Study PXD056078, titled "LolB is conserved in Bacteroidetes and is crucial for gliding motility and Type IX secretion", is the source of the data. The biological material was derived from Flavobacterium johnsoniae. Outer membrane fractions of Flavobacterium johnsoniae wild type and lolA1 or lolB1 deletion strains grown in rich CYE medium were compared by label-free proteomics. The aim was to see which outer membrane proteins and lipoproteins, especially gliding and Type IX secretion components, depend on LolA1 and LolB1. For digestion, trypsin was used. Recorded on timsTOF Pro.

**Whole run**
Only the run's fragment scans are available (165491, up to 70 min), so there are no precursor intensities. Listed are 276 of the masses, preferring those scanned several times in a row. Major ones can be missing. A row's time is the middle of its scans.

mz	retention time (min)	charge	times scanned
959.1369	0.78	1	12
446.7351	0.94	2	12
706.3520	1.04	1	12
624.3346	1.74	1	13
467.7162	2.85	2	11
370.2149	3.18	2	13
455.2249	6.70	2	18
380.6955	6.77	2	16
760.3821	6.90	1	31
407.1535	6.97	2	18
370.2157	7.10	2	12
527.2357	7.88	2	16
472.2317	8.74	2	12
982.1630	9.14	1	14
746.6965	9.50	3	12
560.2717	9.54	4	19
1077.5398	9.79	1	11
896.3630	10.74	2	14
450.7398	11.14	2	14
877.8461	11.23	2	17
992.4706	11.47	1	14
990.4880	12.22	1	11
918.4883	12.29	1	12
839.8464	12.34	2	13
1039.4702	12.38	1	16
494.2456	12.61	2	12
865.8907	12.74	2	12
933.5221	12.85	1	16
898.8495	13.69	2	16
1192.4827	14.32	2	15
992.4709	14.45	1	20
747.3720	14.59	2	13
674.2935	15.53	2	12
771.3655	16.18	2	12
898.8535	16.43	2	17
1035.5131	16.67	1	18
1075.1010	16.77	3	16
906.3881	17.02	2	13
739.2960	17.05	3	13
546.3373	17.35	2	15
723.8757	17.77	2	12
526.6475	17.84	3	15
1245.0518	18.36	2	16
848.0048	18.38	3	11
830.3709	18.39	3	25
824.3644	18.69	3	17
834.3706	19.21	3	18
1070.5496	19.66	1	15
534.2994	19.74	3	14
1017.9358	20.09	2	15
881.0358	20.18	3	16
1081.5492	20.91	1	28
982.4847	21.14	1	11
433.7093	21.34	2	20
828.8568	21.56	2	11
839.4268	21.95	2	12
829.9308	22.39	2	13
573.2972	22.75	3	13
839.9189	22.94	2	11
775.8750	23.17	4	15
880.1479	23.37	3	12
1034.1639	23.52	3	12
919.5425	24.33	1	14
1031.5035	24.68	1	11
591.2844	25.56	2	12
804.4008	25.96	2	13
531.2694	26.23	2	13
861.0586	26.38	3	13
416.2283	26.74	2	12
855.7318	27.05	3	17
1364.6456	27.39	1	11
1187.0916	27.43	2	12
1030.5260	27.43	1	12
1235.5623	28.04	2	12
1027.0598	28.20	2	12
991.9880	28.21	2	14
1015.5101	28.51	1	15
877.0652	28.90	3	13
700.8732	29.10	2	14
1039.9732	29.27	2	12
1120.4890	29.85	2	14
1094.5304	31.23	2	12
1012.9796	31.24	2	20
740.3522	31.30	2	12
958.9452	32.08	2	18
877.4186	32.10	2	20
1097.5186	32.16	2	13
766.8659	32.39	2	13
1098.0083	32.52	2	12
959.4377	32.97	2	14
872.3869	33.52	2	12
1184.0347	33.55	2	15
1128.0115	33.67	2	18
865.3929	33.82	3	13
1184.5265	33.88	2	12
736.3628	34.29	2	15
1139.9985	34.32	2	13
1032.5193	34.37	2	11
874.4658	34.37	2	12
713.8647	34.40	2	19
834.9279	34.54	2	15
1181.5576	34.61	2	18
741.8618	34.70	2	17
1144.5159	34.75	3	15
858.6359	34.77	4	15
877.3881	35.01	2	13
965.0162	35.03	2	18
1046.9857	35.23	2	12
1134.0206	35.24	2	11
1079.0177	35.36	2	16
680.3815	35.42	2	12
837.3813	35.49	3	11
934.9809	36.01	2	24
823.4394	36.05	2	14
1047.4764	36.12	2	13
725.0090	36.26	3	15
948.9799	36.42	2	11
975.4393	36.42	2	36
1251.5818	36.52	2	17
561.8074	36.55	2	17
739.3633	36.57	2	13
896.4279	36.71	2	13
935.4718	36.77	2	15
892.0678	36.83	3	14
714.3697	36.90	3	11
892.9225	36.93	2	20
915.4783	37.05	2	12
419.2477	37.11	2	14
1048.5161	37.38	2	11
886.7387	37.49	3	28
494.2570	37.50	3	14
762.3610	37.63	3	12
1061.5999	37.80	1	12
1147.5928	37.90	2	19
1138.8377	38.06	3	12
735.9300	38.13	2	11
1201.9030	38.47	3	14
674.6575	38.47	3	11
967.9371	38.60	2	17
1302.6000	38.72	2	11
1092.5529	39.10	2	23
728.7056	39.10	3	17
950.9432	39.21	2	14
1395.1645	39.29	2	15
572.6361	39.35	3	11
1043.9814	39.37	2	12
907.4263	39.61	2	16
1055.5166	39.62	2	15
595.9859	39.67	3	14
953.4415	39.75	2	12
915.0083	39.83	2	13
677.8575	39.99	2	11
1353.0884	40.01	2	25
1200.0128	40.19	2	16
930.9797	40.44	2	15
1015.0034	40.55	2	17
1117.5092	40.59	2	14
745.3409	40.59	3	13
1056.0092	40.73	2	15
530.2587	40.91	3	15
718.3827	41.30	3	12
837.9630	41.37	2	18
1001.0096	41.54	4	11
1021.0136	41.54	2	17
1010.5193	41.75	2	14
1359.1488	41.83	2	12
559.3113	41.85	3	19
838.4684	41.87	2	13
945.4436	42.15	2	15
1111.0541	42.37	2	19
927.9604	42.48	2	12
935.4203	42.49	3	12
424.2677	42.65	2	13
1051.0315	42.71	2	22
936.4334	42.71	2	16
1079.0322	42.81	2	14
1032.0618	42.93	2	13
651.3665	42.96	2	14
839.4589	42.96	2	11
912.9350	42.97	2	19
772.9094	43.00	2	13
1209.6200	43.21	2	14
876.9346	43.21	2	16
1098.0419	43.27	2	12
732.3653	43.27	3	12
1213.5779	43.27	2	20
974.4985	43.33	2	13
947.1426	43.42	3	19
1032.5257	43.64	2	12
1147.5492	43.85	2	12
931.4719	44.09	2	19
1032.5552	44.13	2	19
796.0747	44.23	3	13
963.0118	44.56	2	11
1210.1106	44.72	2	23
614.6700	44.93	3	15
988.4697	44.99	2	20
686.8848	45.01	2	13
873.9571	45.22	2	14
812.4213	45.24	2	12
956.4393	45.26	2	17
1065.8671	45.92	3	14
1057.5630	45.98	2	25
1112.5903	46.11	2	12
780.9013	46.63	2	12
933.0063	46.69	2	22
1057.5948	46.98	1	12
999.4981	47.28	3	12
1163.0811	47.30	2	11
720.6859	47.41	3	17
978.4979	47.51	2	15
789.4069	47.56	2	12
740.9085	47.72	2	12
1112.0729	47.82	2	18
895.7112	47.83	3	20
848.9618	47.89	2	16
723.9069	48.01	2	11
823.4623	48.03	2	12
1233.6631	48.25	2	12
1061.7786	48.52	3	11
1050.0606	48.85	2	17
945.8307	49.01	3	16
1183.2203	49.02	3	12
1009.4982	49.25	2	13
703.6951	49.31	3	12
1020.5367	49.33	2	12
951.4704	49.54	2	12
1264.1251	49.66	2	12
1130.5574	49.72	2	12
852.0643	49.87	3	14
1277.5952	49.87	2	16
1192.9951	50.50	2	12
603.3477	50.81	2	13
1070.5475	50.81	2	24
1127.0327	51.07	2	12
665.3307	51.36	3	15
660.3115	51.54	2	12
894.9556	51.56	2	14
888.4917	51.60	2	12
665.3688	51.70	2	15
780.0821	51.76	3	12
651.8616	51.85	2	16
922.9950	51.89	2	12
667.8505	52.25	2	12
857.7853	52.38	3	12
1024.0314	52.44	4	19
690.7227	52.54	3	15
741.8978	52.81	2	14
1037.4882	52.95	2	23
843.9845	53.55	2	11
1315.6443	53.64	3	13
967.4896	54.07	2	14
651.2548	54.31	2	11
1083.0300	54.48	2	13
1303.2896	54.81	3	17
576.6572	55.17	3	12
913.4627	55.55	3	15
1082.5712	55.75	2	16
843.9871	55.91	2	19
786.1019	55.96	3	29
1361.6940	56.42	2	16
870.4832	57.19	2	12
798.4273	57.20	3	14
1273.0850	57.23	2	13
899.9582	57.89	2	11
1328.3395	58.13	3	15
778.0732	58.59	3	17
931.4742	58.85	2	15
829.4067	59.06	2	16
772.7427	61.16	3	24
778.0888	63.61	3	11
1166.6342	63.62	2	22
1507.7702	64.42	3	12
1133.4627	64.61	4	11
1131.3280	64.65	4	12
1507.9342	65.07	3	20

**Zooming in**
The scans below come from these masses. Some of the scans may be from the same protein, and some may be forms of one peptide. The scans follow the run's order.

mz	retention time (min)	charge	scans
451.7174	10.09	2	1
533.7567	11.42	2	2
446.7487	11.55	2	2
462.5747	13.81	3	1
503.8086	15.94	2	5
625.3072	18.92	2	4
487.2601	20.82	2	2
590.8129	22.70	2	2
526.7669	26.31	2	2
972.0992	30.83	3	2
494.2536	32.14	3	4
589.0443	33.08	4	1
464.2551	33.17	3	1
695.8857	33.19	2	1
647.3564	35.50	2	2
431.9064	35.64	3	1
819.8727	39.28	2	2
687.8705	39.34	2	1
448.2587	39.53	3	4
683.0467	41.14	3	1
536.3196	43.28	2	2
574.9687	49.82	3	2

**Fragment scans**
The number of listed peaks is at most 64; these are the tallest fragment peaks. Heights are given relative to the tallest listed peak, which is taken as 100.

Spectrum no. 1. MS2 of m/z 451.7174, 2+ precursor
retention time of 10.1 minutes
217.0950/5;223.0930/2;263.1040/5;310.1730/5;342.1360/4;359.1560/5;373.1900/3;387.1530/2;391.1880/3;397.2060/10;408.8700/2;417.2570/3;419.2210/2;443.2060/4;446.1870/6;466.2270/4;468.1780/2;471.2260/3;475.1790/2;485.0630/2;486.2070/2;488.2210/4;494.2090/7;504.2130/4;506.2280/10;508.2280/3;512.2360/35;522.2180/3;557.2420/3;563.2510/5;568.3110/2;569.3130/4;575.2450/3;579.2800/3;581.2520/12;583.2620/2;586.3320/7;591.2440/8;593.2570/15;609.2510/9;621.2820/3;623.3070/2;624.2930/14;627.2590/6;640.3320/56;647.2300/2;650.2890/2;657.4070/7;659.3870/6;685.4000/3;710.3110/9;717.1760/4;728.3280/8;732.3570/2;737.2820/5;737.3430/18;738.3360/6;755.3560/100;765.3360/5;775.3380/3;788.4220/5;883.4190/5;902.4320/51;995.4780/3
Best hit: FDKDSYK
Chance of being right: 99%
Protein: DNA gyrase subunit B (gyrB, A0A1M7C1Y7)
Fragment assignments:
310.1730,y(2)+
397.2060,y(3)+
512.2360,y(4)+
640.3320,y(5)+
755.3560,y(6)+
263.1040,b(2)+
506.2280,b(4)+
593.2570,b(5)+
623.3070,y(5)-NH3+
737.3430,y(6)-H2O+
738.3360,y(6)-NH3+
373.1900,b(3)-H2O+
488.2210,b(4)-H2O+
575.2450,b(5)-H2O+
443.2060,precursor-NH3++
902.4320,precursor+
359.1560,int. DKD
446.1870,int. DKDS

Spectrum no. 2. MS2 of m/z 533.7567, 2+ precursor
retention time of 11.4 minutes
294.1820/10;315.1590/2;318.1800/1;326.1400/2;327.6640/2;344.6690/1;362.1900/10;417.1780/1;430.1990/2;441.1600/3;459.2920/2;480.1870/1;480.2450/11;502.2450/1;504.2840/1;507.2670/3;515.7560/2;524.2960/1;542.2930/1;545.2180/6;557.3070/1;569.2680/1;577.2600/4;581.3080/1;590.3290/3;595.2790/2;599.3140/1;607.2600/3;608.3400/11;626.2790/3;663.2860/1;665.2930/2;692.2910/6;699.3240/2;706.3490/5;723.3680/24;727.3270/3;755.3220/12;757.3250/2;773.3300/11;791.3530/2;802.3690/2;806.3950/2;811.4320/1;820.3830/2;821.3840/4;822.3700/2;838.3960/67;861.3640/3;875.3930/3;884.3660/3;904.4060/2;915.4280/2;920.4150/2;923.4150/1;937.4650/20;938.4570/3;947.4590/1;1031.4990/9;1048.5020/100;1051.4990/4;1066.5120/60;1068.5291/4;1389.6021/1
Best hit: EVDDKGEFK
Chance of being right: 99%
Protein: DNA gyrase subunit B (gyrB, A0A1M7C1Y7)
Fragment assignments:
294.1820,y(2)+
480.2450,y(4)+
608.3400,y(5)+
723.3680,y(6)+
362.1900,y(6)++
838.3960,y(7)+
937.4650,y(8)+
773.3300,b(7)+
920.4150,b(8)+
590.3290,y(5)-H2O+
706.3490,y(6)-NH3+
820.3830,y(7)-H2O+
326.1400,b(3)-H2O+
441.1600,b(4)-H2O+
626.2790,b(6)-H2O+
755.3220,b(7)-H2O+
1066.5120,precursor+

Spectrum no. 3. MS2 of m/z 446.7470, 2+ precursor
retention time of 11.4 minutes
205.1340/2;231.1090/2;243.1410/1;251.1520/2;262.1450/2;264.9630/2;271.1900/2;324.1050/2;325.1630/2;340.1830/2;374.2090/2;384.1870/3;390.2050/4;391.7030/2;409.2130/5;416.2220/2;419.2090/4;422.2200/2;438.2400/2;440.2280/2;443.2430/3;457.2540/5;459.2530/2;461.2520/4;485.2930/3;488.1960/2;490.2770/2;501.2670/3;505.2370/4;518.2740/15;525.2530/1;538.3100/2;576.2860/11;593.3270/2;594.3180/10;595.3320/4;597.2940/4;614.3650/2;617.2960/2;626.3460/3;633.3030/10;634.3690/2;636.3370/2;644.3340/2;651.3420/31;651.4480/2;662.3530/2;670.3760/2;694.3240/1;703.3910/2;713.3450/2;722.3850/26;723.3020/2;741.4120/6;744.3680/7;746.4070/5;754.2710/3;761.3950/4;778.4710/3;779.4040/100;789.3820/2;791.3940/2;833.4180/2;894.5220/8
Best hit: IGAGGKFDK
Chance of being right: 99%
Protein: DNA gyrase subunit B (gyrB, A0A1M7C1Y7)
Fragment assignments:
262.1450,y(2)+
409.2130,y(3)+
594.3180,y(5)+
651.3420,y(6)+
722.3850,y(7)+
779.4040,y(8)+
390.2050,y(8)++
761.3950,y(8)-H2O+
438.2400,precursor-NH3++

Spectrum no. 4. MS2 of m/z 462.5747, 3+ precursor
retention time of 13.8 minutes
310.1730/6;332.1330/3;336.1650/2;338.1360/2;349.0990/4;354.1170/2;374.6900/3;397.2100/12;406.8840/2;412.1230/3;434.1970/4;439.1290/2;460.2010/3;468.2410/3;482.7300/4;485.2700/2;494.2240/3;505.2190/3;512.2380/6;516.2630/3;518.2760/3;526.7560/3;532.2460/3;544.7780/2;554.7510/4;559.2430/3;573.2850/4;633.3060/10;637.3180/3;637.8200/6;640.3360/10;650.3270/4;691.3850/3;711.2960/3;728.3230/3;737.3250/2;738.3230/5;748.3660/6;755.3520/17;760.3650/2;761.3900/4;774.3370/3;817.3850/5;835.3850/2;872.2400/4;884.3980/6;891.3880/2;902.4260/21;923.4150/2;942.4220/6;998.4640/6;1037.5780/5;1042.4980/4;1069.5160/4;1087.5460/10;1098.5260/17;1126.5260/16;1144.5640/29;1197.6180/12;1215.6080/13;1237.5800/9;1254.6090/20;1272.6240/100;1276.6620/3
Compared with scan 1, this peptide measures about 483.28 Da heavier. Recurring here: that scan's y(2)+, y(3)+, y(4)+, y(5)+ and y(6)+.
Best hit: IGAGGKFDKDSYK
Chance of being right: 99%
Protein: DNA gyrase subunit B (gyrB, A0A1M7C1Y7)
Fragment assignments:
310.1730,y(2)+
397.2100,y(3)+
512.2380,y(4)+
640.3360,y(5)+
755.3520,y(6)+
902.4260,y(7)+
1087.5460,y(9)+
1144.5640,y(10)+
1215.6080,y(11)+
1272.6240,y(12)+
494.2240,y(4)-H2O+
738.3230,y(6)-NH3+
1254.6090,y(12)-H2O+

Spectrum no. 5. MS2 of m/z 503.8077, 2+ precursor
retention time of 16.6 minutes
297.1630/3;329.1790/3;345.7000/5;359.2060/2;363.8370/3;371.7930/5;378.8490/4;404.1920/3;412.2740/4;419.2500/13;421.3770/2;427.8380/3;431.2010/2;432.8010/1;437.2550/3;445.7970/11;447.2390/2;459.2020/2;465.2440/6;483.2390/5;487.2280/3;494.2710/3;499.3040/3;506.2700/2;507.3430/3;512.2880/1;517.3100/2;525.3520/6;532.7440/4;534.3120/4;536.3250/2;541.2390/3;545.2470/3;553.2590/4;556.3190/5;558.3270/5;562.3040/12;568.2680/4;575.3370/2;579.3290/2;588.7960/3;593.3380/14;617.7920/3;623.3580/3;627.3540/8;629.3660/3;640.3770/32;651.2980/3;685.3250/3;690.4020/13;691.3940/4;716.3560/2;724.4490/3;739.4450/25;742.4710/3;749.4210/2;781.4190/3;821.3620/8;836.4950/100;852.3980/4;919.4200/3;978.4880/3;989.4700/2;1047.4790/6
Best hit: GIPVDLHKK
Chance of being right: 99%
Protein: DNA gyrase subunit B (gyrB, A0A1M7C1Y7)
Fragment assignments:
412.2740,y(3)+
525.3520,y(4)+
640.3770,y(5)+
739.4450,y(6)+
836.4950,y(7)+
507.3430,y(4)-H2O+
623.3580,y(5)-NH3+
465.2440,int. VDLH
494.2710,int. DLHK

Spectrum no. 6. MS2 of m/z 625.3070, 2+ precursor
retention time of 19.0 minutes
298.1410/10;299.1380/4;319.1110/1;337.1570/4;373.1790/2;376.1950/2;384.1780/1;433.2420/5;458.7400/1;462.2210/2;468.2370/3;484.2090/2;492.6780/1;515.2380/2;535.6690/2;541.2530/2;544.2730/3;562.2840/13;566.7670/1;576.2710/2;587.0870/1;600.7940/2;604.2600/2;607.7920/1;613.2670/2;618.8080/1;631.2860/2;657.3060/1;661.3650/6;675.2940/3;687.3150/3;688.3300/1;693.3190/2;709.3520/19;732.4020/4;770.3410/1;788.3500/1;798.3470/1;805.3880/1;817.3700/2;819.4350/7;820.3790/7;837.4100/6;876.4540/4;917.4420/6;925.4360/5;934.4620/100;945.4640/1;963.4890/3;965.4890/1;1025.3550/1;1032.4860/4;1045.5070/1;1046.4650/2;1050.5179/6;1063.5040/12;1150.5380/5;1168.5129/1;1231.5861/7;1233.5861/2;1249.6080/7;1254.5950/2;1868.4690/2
Best hit: VSEPQFEGQTK
Chance of being right: 99%
Protein: DNA gyrase subunit B (gyrB, A0A1M7C1Y7)
Fragment assignments:
433.2420,y(4)+
562.2840,y(5)+
709.3520,y(6)+
837.4100,y(7)+
934.4620,y(8)+
1063.5040,y(9)+
1150.5380,y(10)+
688.3300,b(6)+
817.3700,b(7)+
544.2730,y(5)-H2O+
820.3790,y(7)-NH3+
917.4420,y(8)-NH3+
566.7670,y(10)-H2O++
298.1410,b(3)-H2O+
1249.6080,precursor+

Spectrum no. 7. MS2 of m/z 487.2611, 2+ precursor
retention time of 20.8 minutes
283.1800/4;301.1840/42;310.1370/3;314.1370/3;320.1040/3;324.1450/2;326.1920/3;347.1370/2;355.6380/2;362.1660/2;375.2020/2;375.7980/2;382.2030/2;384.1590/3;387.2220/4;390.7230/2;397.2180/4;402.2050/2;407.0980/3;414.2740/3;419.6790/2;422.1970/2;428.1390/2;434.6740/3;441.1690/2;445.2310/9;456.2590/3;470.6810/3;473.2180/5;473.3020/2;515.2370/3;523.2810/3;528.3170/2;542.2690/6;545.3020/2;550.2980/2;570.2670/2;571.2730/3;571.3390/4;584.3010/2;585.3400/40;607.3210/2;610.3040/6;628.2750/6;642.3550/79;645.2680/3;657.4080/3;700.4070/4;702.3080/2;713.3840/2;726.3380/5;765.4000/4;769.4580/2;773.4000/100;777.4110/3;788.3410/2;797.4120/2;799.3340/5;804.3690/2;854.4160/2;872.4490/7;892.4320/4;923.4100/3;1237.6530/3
Best hit: TVMGGGGLPGK
Chance of being right: 99%
Protein: DNA gyrase subunit B (gyrB, A0A1M7C1Y7)
Fragment assignments:
301.1840,y(3)+
414.2740,y(4)+
528.3170,y(6)+
585.3400,y(7)+
642.3550,y(8)+
773.4000,y(9)+
872.4490,y(10)+
283.1800,y(3)-H2O+

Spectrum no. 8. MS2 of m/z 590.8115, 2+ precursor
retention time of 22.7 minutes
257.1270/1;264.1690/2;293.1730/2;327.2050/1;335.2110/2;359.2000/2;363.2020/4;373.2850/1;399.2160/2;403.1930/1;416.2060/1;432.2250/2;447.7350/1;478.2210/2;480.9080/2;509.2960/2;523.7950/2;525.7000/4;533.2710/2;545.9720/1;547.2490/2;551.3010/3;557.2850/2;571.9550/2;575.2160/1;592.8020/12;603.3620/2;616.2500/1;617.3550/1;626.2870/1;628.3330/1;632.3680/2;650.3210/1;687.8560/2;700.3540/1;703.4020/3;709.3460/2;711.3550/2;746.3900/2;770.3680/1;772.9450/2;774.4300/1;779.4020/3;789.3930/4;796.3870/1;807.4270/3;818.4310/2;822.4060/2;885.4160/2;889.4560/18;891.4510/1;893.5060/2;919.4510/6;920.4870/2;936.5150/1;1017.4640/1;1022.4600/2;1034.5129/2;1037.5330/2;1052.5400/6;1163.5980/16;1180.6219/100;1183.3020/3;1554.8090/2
Best hit: KYADASGLLDK
Chance of being right: 99%
Protein: DNA gyrase subunit B (gyrB, A0A1M7C1Y7)
Fragment assignments:
632.3680,y(6)+
703.4020,y(7)+
818.4310,y(8)+
889.4560,y(9)+
1052.5400,y(10)+
363.2020,b(3)+
478.2210,b(4)+
1034.5129,b(10)+
789.3930,b(8)-NH3+
264.1690,a(2)+
335.2110,a(3)+
1180.6219,precursor+

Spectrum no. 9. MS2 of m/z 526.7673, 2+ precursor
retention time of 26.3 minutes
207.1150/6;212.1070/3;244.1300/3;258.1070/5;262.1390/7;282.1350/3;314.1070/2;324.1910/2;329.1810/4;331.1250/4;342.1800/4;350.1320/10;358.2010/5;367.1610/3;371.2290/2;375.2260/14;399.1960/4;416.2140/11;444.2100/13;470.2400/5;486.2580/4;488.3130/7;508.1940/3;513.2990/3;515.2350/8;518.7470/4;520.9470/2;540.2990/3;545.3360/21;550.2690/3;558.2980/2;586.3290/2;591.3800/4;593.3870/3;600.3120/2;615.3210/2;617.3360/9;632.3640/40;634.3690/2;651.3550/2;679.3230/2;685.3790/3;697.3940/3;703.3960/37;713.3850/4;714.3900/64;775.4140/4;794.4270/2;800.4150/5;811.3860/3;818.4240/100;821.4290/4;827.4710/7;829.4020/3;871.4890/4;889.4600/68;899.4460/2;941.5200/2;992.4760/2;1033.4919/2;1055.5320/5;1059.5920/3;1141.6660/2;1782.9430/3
Relative to scan 8, the neutral mass is about 128.09 Da lighter. The peaks in common include that scan's y(6)+, y(7)+, y(8)+ and y(9)+. Shifted by that mass: scan 8's b(4)+ to 350.1320 (b(3)+ here).
Best hit: YADASGLLDK
Chance of being right: 99%
Protein: DNA gyrase subunit B (gyrB, A0A1M7C1Y7)
Fragment assignments:
262.1390,y(2)+
375.2260,y(3)+
488.3130,y(4)+
545.3360,y(5)+
632.3640,y(6)+
703.3960,y(7)+
818.4240,y(8)+
889.4600,y(9)+
350.1320,b(3)+
508.1940,b(5)+
244.1300,y(2)-H2O+
358.2010,y(3)-NH3+
685.3790,y(7)-H2O+
800.4150,y(8)-H2O+
207.1150,a(2)+
258.1070,int. ADA
329.1810,int. ASGL
331.1250,int. DASG
371.2290,int. SGLL

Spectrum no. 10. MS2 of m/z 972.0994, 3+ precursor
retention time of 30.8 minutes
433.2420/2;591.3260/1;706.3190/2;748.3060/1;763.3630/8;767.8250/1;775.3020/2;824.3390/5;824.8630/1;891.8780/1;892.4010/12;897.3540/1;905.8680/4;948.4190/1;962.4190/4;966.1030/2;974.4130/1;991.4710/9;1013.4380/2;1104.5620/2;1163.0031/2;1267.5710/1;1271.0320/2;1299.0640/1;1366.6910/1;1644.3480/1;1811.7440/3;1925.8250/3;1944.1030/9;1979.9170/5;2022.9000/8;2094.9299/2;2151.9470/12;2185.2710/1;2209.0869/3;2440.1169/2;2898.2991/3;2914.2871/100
Best hit: LSDC(+57.02)SEQDPARC(+57.02)EVYLVEGDSAGGTAK
Chance of being right: 90%
Protein: DNA gyrase subunit B (gyrB, A0A1M7C1Y7)
Fragment assignments:
433.2420,y(5)+
763.3630,y(9)+
892.4010,y(10)+
991.4710,y(11)+
1104.5620,y(12)+
1366.6910,y(14)+
824.3390,b(14)++
905.8680,b(15)++
962.4190,b(16)++
2022.9000,b(17)+
2151.9470,b(18)+
897.3540,b(15)-NH3++
966.1030,precursor-H2O+++
2914.2871,precursor+

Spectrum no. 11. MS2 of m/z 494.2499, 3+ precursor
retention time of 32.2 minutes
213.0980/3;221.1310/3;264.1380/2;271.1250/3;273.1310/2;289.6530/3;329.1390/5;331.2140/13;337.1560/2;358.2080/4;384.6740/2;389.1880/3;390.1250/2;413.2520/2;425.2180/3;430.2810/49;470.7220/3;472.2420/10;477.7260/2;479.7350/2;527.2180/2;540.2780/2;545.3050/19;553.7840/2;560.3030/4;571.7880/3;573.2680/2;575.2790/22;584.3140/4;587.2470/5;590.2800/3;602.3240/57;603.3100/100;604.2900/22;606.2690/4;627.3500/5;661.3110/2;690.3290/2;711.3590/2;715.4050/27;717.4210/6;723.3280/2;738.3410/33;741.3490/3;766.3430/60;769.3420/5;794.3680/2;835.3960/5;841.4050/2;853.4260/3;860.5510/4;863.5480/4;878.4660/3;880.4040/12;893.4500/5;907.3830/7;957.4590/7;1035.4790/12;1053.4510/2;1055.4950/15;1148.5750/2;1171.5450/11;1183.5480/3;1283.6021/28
Best hit: MRPSMYIGDVGVR
Chance of being right: 99%
Protein: DNA gyrase subunit B (gyrB, A0A1M7C1Y7)
Fragment assignments:
331.2140,y(3)+
430.2810,y(4)+
545.3050,y(5)+
602.3240,y(6)+
715.4050,y(7)+
358.2080,y(7)++
878.4660,y(8)+
472.2420,b(4)+
766.3430,b(6)+
604.2900,b(11)++
413.2520,y(4)-NH3+
584.3140,y(6)-H2O+
271.1250,b(2)-NH3+
738.3410,a(6)+

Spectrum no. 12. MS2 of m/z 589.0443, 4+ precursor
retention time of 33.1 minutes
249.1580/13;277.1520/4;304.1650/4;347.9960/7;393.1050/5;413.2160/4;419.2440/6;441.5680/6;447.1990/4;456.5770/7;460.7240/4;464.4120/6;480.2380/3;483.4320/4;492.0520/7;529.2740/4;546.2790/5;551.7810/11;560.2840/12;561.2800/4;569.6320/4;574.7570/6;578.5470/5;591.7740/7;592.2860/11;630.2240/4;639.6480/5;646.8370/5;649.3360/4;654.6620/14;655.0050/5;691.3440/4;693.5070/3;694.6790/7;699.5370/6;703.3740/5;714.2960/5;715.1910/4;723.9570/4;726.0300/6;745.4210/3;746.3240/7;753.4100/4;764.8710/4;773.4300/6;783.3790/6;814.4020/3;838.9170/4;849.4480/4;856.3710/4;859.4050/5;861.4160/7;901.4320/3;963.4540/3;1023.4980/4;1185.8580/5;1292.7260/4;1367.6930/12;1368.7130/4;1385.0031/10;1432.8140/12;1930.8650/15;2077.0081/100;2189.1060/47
Best hit: YLDGNREPIISHVISMDHEK
Chance of being right: 90%
Protein: DNA gyrase subunit B (gyrB, A0A1M7C1Y7)
Fragment assignments:
413.2160,y(3)+
746.3240,y(6)+
859.4050,y(7)+
591.7740,y(10)++
654.6620,y(17)+++
2077.0081,y(18)+
277.1520,b(2)+
249.1580,a(2)+

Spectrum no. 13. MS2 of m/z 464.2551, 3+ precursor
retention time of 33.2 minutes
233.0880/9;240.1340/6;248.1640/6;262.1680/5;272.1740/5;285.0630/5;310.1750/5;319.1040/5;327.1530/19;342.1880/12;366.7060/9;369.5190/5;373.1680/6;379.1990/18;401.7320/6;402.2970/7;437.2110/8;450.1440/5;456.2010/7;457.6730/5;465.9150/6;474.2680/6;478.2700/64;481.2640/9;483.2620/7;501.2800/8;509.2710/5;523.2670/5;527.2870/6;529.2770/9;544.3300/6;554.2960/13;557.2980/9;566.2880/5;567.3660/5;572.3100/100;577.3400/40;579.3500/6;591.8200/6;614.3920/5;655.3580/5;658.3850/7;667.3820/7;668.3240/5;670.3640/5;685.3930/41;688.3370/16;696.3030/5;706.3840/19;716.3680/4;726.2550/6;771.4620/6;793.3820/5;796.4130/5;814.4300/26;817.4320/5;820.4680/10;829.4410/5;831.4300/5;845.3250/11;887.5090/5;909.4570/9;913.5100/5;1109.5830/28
Best hit: KEGVSALEVVMTK
Chance of being right: 99%
Protein: DNA gyrase subunit B (gyrB, A0A1M7C1Y7)
Fragment assignments:
248.1640,y(2)+
379.1990,y(3)+
478.2700,y(4)+
577.3400,y(5)+
706.3840,y(6)+
572.3100,b(6)+
685.3930,b(7)+
814.4300,b(8)+
913.5100,b(9)+
401.7320,y(7)-NH3++
240.1340,b(2)-H2O+
483.2620,b(5)-H2O+
554.2960,b(6)-H2O+
667.3820,b(7)-H2O+
796.4130,b(8)-H2O+

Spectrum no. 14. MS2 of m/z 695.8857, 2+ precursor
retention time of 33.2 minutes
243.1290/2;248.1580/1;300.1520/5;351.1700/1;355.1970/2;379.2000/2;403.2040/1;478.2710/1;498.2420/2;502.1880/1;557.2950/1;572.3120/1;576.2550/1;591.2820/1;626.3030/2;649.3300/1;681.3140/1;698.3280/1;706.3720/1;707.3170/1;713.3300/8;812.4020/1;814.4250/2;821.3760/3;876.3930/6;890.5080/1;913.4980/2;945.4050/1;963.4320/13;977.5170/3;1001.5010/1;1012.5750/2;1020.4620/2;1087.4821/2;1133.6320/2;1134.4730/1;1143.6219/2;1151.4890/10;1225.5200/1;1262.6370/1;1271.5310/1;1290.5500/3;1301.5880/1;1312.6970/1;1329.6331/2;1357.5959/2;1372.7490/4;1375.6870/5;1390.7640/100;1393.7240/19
Same neutral mass as scan 13, at another charge and at about the same time. The peaks in common include that scan's b(6)+, b(8)+, b(9)+, y(2)+, y(3)+, y(4)+ and y(6)+.
Best hit: KEGVSALEVVMTK
Chance of being right: 90%
Protein: DNA gyrase subunit B (gyrB, A0A1M7C1Y7)
Fragment assignments:
248.1580,y(2)+
379.2000,y(3)+
478.2710,y(4)+
706.3720,y(6)+
890.5080,y(8)+
977.5170,y(9)+
1133.6320,y(11)+
572.3120,b(6)+
814.4250,b(8)+
913.4980,b(9)+
1012.5750,b(10)+
1143.6219,b(11)+
1390.7640,precursor+

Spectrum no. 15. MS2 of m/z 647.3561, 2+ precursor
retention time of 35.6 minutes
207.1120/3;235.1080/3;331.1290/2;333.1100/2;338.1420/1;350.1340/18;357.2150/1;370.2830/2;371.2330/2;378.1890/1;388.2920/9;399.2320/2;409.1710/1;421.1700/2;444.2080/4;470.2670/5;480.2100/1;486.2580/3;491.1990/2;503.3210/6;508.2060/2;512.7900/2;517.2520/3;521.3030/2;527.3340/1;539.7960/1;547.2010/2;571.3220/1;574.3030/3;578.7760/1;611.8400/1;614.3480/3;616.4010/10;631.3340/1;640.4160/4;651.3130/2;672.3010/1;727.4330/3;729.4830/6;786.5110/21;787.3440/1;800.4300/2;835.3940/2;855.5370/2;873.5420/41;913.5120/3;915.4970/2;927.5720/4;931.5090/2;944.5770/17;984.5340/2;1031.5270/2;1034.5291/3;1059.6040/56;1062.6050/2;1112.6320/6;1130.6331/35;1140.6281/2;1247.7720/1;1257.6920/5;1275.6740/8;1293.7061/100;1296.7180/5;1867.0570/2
Against scan 9, this peptide measures about 241.18 Da heavier. Recurring here: scan 9's b(3)+ and b(5)+. Shifted by that mass: scan 9's y(2)+ to 503.3210 (y(4)+ here), y(3)+ to 616.4010 (y(5)+ here), y(4)+ to 729.4830 (y(6)+ here), y(5)+ to 786.5110 (y(7)+ here), y(6)+ to 873.5420 (y(8)+ here).
Best hit: YADASGLLDKLK
Chance of being right: 99%
Protein: DNA gyrase subunit B (gyrB, A0A1M7C1Y7)
Fragment assignments:
388.2920,y(3)+
503.3210,y(4)+
616.4010,y(5)+
729.4830,y(6)+
786.5110,y(7)+
873.5420,y(8)+
944.5770,y(9)+
1059.6040,y(10)+
1130.6331,y(11)+
235.1080,b(2)+
350.1340,b(3)+
421.1700,b(4)+
508.2060,b(5)+
1034.5291,b(10)+
574.3030,b(11)++
370.2830,y(3)-H2O+
855.5370,y(8)-H2O+
521.3030,y(10)-H2O++
1112.6320,y(11)-H2O+
207.1120,a(2)+
480.2100,a(5)+
1293.7061,precursor+
357.2150,int. LDK

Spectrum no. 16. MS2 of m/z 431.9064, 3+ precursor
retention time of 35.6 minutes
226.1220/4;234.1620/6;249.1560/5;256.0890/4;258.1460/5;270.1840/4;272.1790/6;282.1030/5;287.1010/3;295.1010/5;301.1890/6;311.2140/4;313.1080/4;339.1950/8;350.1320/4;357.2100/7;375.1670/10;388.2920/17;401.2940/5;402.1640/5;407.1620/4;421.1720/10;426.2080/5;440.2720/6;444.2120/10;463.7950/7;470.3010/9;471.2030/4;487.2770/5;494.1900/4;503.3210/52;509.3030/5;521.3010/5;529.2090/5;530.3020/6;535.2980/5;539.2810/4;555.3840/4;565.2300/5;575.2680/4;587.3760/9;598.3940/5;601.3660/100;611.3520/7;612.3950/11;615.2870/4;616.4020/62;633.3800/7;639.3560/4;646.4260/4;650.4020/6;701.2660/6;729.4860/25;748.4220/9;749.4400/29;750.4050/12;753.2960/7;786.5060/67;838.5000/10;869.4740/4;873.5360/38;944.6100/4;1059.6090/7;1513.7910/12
Same neutral mass as scan 15, at another charge and at about the same time. Recurring here: that scan's b(4)+, y(3)+, y(4)+, y(5)+, y(6)+, y(7)+, y(8)+ and y(10)+.
Best hit: YADASGLLDKLK
Chance of being right: 99%
Protein: DNA gyrase subunit B (gyrB, A0A1M7C1Y7)
Fragment assignments:
388.2920,y(3)+
503.3210,y(4)+
616.4020,y(5)+
729.4860,y(6)+
786.5060,y(7)+
873.5360,y(8)+
1059.6090,y(10)+
530.3020,y(10)++
350.1320,b(3)+
421.1720,b(4)+
565.2300,b(6)+
598.3940,y(5)-H2O+
463.7950,y(9)-H2O++
521.3010,y(10)-H2O++
258.1460,int. SGL
357.2100,int. LDK

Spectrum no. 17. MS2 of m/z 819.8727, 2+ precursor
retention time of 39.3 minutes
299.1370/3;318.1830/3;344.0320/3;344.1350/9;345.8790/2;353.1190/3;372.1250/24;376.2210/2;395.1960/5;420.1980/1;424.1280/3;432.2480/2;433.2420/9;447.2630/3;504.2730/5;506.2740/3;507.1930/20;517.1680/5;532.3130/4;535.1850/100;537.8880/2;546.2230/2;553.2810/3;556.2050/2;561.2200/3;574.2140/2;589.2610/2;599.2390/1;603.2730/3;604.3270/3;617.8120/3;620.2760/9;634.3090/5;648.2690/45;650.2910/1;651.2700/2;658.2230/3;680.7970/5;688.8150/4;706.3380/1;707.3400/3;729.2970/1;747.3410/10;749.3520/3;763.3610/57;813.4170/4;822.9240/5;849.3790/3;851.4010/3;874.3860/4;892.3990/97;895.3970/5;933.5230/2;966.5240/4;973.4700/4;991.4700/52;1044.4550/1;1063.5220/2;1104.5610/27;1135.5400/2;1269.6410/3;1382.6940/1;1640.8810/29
Against scan 10, this peptide measures about 1275.55 Da lighter. Shared peaks include that scan's y(5)+, y(9)+, y(10)+, y(11)+ and y(12)+. Shifted by that mass: scan 10's b(17)+ to 747.3410 (b(6)+ here).
Best hit: C(+39.99)EVYLVEGDSAGGTAK
Chance of being right: 70%
Not ruled out: something unlisted [30%]
Protein: DNA gyrase subunit B (gyrB, A0A1M7C1Y7), if the peptide is right
Fragment assignments:
376.2210,y(4)+
433.2420,y(5)+
504.2730,y(6)+
706.3380,y(8)+
763.3610,y(9)+
892.3990,y(10)+
991.4700,y(11)+
1104.5610,y(12)+
634.3090,y(13)++
372.1250,b(3)+
535.1850,b(4)+
648.2690,b(5)+
747.3410,b(6)+
874.3860,y(10)-H2O+
973.4700,y(11)-H2O+
517.1680,b(4)-H2O+
507.1930,a(4)+
620.2760,a(5)+

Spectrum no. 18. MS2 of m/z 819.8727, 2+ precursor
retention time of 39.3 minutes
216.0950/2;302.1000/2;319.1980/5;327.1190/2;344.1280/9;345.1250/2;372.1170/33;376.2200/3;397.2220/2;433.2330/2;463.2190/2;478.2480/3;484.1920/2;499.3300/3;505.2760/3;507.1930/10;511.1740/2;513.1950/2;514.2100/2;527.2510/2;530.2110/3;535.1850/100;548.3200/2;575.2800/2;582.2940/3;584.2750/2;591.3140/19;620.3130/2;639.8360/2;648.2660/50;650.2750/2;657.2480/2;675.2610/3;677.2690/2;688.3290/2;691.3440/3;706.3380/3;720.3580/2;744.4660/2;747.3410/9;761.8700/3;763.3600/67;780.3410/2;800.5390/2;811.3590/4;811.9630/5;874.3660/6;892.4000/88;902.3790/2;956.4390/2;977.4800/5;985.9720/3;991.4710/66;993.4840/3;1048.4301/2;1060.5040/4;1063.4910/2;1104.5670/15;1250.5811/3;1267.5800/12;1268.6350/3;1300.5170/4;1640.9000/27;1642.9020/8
Relative to scan 10, this peptide measures about 1275.55 Da lighter. Recurring here: that scan's y(9)+, y(10)+, y(11)+ and y(12)+. Moved by the same mass: scan 10's b(17)+ to 747.3410 (b(6)+ here).
Best hit: C(+39.99)EVYLVEGDSAGGTAK
Chance of being right: 70%
Not ruled out: something unlisted [30%]
Protein: DNA gyrase subunit B (gyrB, A0A1M7C1Y7), if the peptide is right
Fragment assignments:
319.1980,y(3)+
376.2200,y(4)+
591.3140,y(7)+
706.3380,y(8)+
763.3600,y(9)+
892.4000,y(10)+
991.4710,y(11)+
1104.5670,y(12)+
372.1170,b(3)+
535.1850,b(4)+
648.2660,b(5)+
747.3410,b(6)+
1048.4301,b(9)+
688.3290,y(8)-H2O+
1250.5811,y(13)-NH3+
344.1280,a(3)+
507.1930,a(4)+
811.3590,precursor-NH3++
302.1000,int. EGD

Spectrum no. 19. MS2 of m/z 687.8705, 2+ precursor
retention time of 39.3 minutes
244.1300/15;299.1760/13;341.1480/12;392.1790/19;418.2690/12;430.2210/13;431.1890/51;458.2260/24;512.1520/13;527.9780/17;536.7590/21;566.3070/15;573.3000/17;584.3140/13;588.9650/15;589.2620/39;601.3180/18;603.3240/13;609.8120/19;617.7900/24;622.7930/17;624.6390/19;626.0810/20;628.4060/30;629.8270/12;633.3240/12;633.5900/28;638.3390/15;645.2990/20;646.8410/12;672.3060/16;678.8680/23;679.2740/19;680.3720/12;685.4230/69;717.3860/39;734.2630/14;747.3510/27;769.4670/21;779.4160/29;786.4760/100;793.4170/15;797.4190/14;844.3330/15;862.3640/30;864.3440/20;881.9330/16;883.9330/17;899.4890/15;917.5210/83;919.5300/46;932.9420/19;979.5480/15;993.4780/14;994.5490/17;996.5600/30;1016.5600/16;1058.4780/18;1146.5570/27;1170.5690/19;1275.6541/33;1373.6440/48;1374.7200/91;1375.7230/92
Best hit: VGSDVMTGPLSAIK
Chance of being right: 99%
Protein: Probable transaldolase (tal, A5FID4)
Fragment assignments:
418.2690,y(4)+
628.4060,y(6)+
685.4230,y(7)+
786.4760,y(8)+
917.5210,y(9)+
566.3070,y(11)++
609.8120,y(12)++
1275.6541,y(13)+
638.3390,y(13)++
244.1300,b(3)+
458.2260,b(5)+
589.2620,b(6)+
899.4890,y(9)-H2O+
601.3180,y(12)-NH3++
629.8270,y(13)-NH3++
341.1480,b(4)-H2O+
672.3060,b(7)-H2O+
678.8680,precursor-H2O++

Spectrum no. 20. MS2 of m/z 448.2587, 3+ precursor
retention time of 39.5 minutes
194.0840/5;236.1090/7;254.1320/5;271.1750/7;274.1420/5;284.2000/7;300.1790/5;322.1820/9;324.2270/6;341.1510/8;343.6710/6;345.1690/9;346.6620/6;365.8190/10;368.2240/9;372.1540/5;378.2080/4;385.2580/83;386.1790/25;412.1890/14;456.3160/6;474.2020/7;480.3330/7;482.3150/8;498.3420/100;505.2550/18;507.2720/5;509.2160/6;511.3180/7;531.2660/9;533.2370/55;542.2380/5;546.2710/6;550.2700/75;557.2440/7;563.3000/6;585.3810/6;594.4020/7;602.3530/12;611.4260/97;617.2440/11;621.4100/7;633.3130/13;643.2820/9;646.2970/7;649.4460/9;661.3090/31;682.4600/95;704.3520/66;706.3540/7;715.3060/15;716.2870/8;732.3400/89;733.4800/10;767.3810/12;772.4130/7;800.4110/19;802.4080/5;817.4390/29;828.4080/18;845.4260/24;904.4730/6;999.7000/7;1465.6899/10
Best hit: DRNFQAILPLR
Chance of being right: 99%
Protein: DNA gyrase subunit B (gyrB, A0A1M7C1Y7)
Fragment assignments:
385.2580,y(3)+
498.3420,y(4)+
611.4260,y(5)+
682.4600,y(6)+
386.1790,b(3)+
533.2370,b(4)+
661.3090,b(5)+
732.3400,b(6)+
845.4260,b(7)+
271.1750,y(2)-NH3+
368.2240,y(3)-NH3+
480.3330,y(4)-H2O+
594.4020,y(5)-NH3+
643.2820,b(5)-H2O+
715.3060,b(6)-NH3+
828.4080,b(7)-NH3+
505.2550,a(4)+
633.3130,a(5)+
704.3520,a(6)+
324.2270,int. ILP

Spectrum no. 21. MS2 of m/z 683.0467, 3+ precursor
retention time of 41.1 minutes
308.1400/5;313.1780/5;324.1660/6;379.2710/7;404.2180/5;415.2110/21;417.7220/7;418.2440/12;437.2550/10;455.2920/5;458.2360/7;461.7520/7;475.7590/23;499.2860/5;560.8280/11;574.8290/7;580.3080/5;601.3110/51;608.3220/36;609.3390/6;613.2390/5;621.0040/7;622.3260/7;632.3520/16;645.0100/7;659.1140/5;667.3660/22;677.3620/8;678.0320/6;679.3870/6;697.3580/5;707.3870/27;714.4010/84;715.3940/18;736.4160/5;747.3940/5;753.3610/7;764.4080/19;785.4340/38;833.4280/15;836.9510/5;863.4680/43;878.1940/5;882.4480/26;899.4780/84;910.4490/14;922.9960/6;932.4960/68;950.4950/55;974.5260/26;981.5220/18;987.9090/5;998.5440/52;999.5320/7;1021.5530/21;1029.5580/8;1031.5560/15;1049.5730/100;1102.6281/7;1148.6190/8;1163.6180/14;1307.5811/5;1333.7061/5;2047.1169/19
Best hit: VSGGLHGVGVSVVNALSVHMK
Chance of being right: 99%
Protein: DNA gyrase subunit B (gyrB, A0A1M7C1Y7)
Fragment assignments:
415.2110,y(3)+
601.3110,y(5)+
714.4010,y(6)+
785.4340,y(7)+
899.4780,y(8)+
998.5440,y(9)+
974.5260,y(20)++
608.3220,b(7)+
707.3870,b(8)+
764.4080,b(9)+
863.4680,b(10)+
950.4950,b(11)+
475.7590,b(11)++
1049.5730,b(12)+
574.8290,b(13)++
1333.7061,b(15)+
667.3660,b(15)++
697.3580,y(6)-NH3+
882.4480,y(8)-NH3+
981.5220,y(9)-NH3+
932.4960,b(11)-H2O+
1031.5560,b(12)-H2O+
715.3940,b(16)-NH3++
679.3870,a(8)+
677.3620,precursor-NH3+++
2047.1169,precursor+
324.1660,int. SVH

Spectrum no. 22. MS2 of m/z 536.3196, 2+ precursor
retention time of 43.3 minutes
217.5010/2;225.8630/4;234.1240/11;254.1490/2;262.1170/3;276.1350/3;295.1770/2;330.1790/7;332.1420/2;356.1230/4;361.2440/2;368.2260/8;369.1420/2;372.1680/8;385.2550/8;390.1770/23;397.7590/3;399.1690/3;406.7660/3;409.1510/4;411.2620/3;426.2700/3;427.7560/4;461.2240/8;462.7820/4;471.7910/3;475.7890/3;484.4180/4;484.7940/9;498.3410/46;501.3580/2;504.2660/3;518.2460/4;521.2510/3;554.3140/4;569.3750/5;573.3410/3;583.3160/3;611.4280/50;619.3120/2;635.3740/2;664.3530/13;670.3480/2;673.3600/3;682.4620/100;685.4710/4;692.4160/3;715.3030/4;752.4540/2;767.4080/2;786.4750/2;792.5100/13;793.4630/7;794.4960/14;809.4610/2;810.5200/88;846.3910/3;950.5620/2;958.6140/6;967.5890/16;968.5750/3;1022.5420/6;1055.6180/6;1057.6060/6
Relative to scan 20, this peptide measures about 271.13 Da lighter. Recurring here: scan 20's y(3)+, y(4)+, y(5)+ and y(6)+. Moved by the same mass: scan 20's b(5)+ to 390.1770 (b(3)+ here).
Best hit: NFQAILPLR
Chance of being right: 99%
Protein: DNA gyrase subunit B (gyrB, A0A1M7C1Y7)
Fragment assignments:
385.2550,y(3)+
498.3410,y(4)+
611.4280,y(5)+
682.4620,y(6)+
810.5200,y(7)+
262.1170,b(2)+
390.1770,b(3)+
368.2260,y(3)-NH3+
372.1680,b(3)-H2O+
670.3480,b(6)-NH3+
767.4080,b(7)-NH3+
234.1240,a(2)+
276.1350,int. FQ
426.2700,int. QAIL

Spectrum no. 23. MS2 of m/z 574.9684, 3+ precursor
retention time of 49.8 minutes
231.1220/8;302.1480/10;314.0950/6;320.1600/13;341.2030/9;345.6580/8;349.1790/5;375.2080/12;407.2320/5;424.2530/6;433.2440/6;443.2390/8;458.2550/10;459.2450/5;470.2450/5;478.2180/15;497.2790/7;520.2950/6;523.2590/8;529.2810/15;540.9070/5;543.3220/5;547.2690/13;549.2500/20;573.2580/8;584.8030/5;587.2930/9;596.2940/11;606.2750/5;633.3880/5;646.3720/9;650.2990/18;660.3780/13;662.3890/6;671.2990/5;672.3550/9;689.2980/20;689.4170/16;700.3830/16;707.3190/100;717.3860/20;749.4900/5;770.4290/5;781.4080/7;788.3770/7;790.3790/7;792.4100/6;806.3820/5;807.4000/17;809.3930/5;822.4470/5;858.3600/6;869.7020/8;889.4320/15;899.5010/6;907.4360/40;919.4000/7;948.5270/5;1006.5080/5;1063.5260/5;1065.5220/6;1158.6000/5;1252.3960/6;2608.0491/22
Best hit: NIFTALGVTVGTAEDSK
Chance of being right: 99%
Protein: DNA gyrase subunit B (gyrB, A0A1M7C1Y7)
Fragment assignments:
478.2180,y(4)+
549.2500,y(5)+
650.2990,y(6)+
707.3190,y(7)+
806.3820,y(8)+
907.4360,y(9)+
1006.5080,y(10)+
1063.5260,y(11)+
375.2080,b(3)+
660.3780,b(6)+
717.3860,b(7)+
689.2980,y(7)-H2O+
788.3770,y(8)-H2O+
889.4320,y(9)-H2O+
523.2590,y(11)-H2O++
1158.6000,y(12)-H2O+
529.2810,b(5)-H2O+
899.5010,b(9)-H2O+
302.1480,int. FTA-H2O
320.1600,int. FTA
433.2440,int. IFTA

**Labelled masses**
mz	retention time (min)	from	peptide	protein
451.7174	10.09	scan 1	FDKDSYK	gyrB
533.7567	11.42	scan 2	EVDDKGEFK	gyrB
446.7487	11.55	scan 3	IGAGGKFDK	gyrB
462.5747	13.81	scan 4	IGAGGKFDKDSYK	gyrB
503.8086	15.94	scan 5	GIPVDLHKK	gyrB
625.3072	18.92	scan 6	VSEPQFEGQTK	gyrB
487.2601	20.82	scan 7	TVMGGGGLPGK	gyrB
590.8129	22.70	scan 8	KYADASGLLDK	gyrB
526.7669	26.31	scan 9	YADASGLLDK	gyrB
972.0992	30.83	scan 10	LSDC(+57.02)SEQDPARC(+57.02)EVYLVEGDSAGGTAK	gyrB
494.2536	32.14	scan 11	MRPSMYIGDVGVR	gyrB
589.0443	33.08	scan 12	YLDGNREPIISHVISMDHEK	gyrB
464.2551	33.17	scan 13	KEGVSALEVVMTK	gyrB
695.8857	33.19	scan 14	KEGVSALEVVMTK	gyrB
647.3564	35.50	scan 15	YADASGLLDKLK	gyrB
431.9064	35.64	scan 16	YADASGLLDKLK	gyrB
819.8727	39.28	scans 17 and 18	C(+39.99)EVYLVEGDSAGGTAK (uncertain)	gyrB, if the peptide is right
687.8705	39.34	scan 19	VGSDVMTGPLSAIK	tal
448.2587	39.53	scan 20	DRNFQAILPLR	gyrB
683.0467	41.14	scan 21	VSGGLHGVGVSVVNALSVHMK	gyrB
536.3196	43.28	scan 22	NFQAILPLR	gyrB
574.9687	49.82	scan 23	NIFTALGVTVGTAEDSK	gyrB

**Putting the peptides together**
- Scans 1, 2, 3, 4, 5, 6, 7, 8, 9, 10, 11, 12, 13, 14, 15, 16, 20, 21, 22 and 23: 18 peptides of DNA gyrase subunit B (gyrB, A0A1M7C1Y7). These scans cover residues 26-38, 81-135, 214-222, 238-257, 305-317, 337-347, 406-443, 447-457 and 479-495 of its 646 residues. Scans 17 and 18 may belong here too.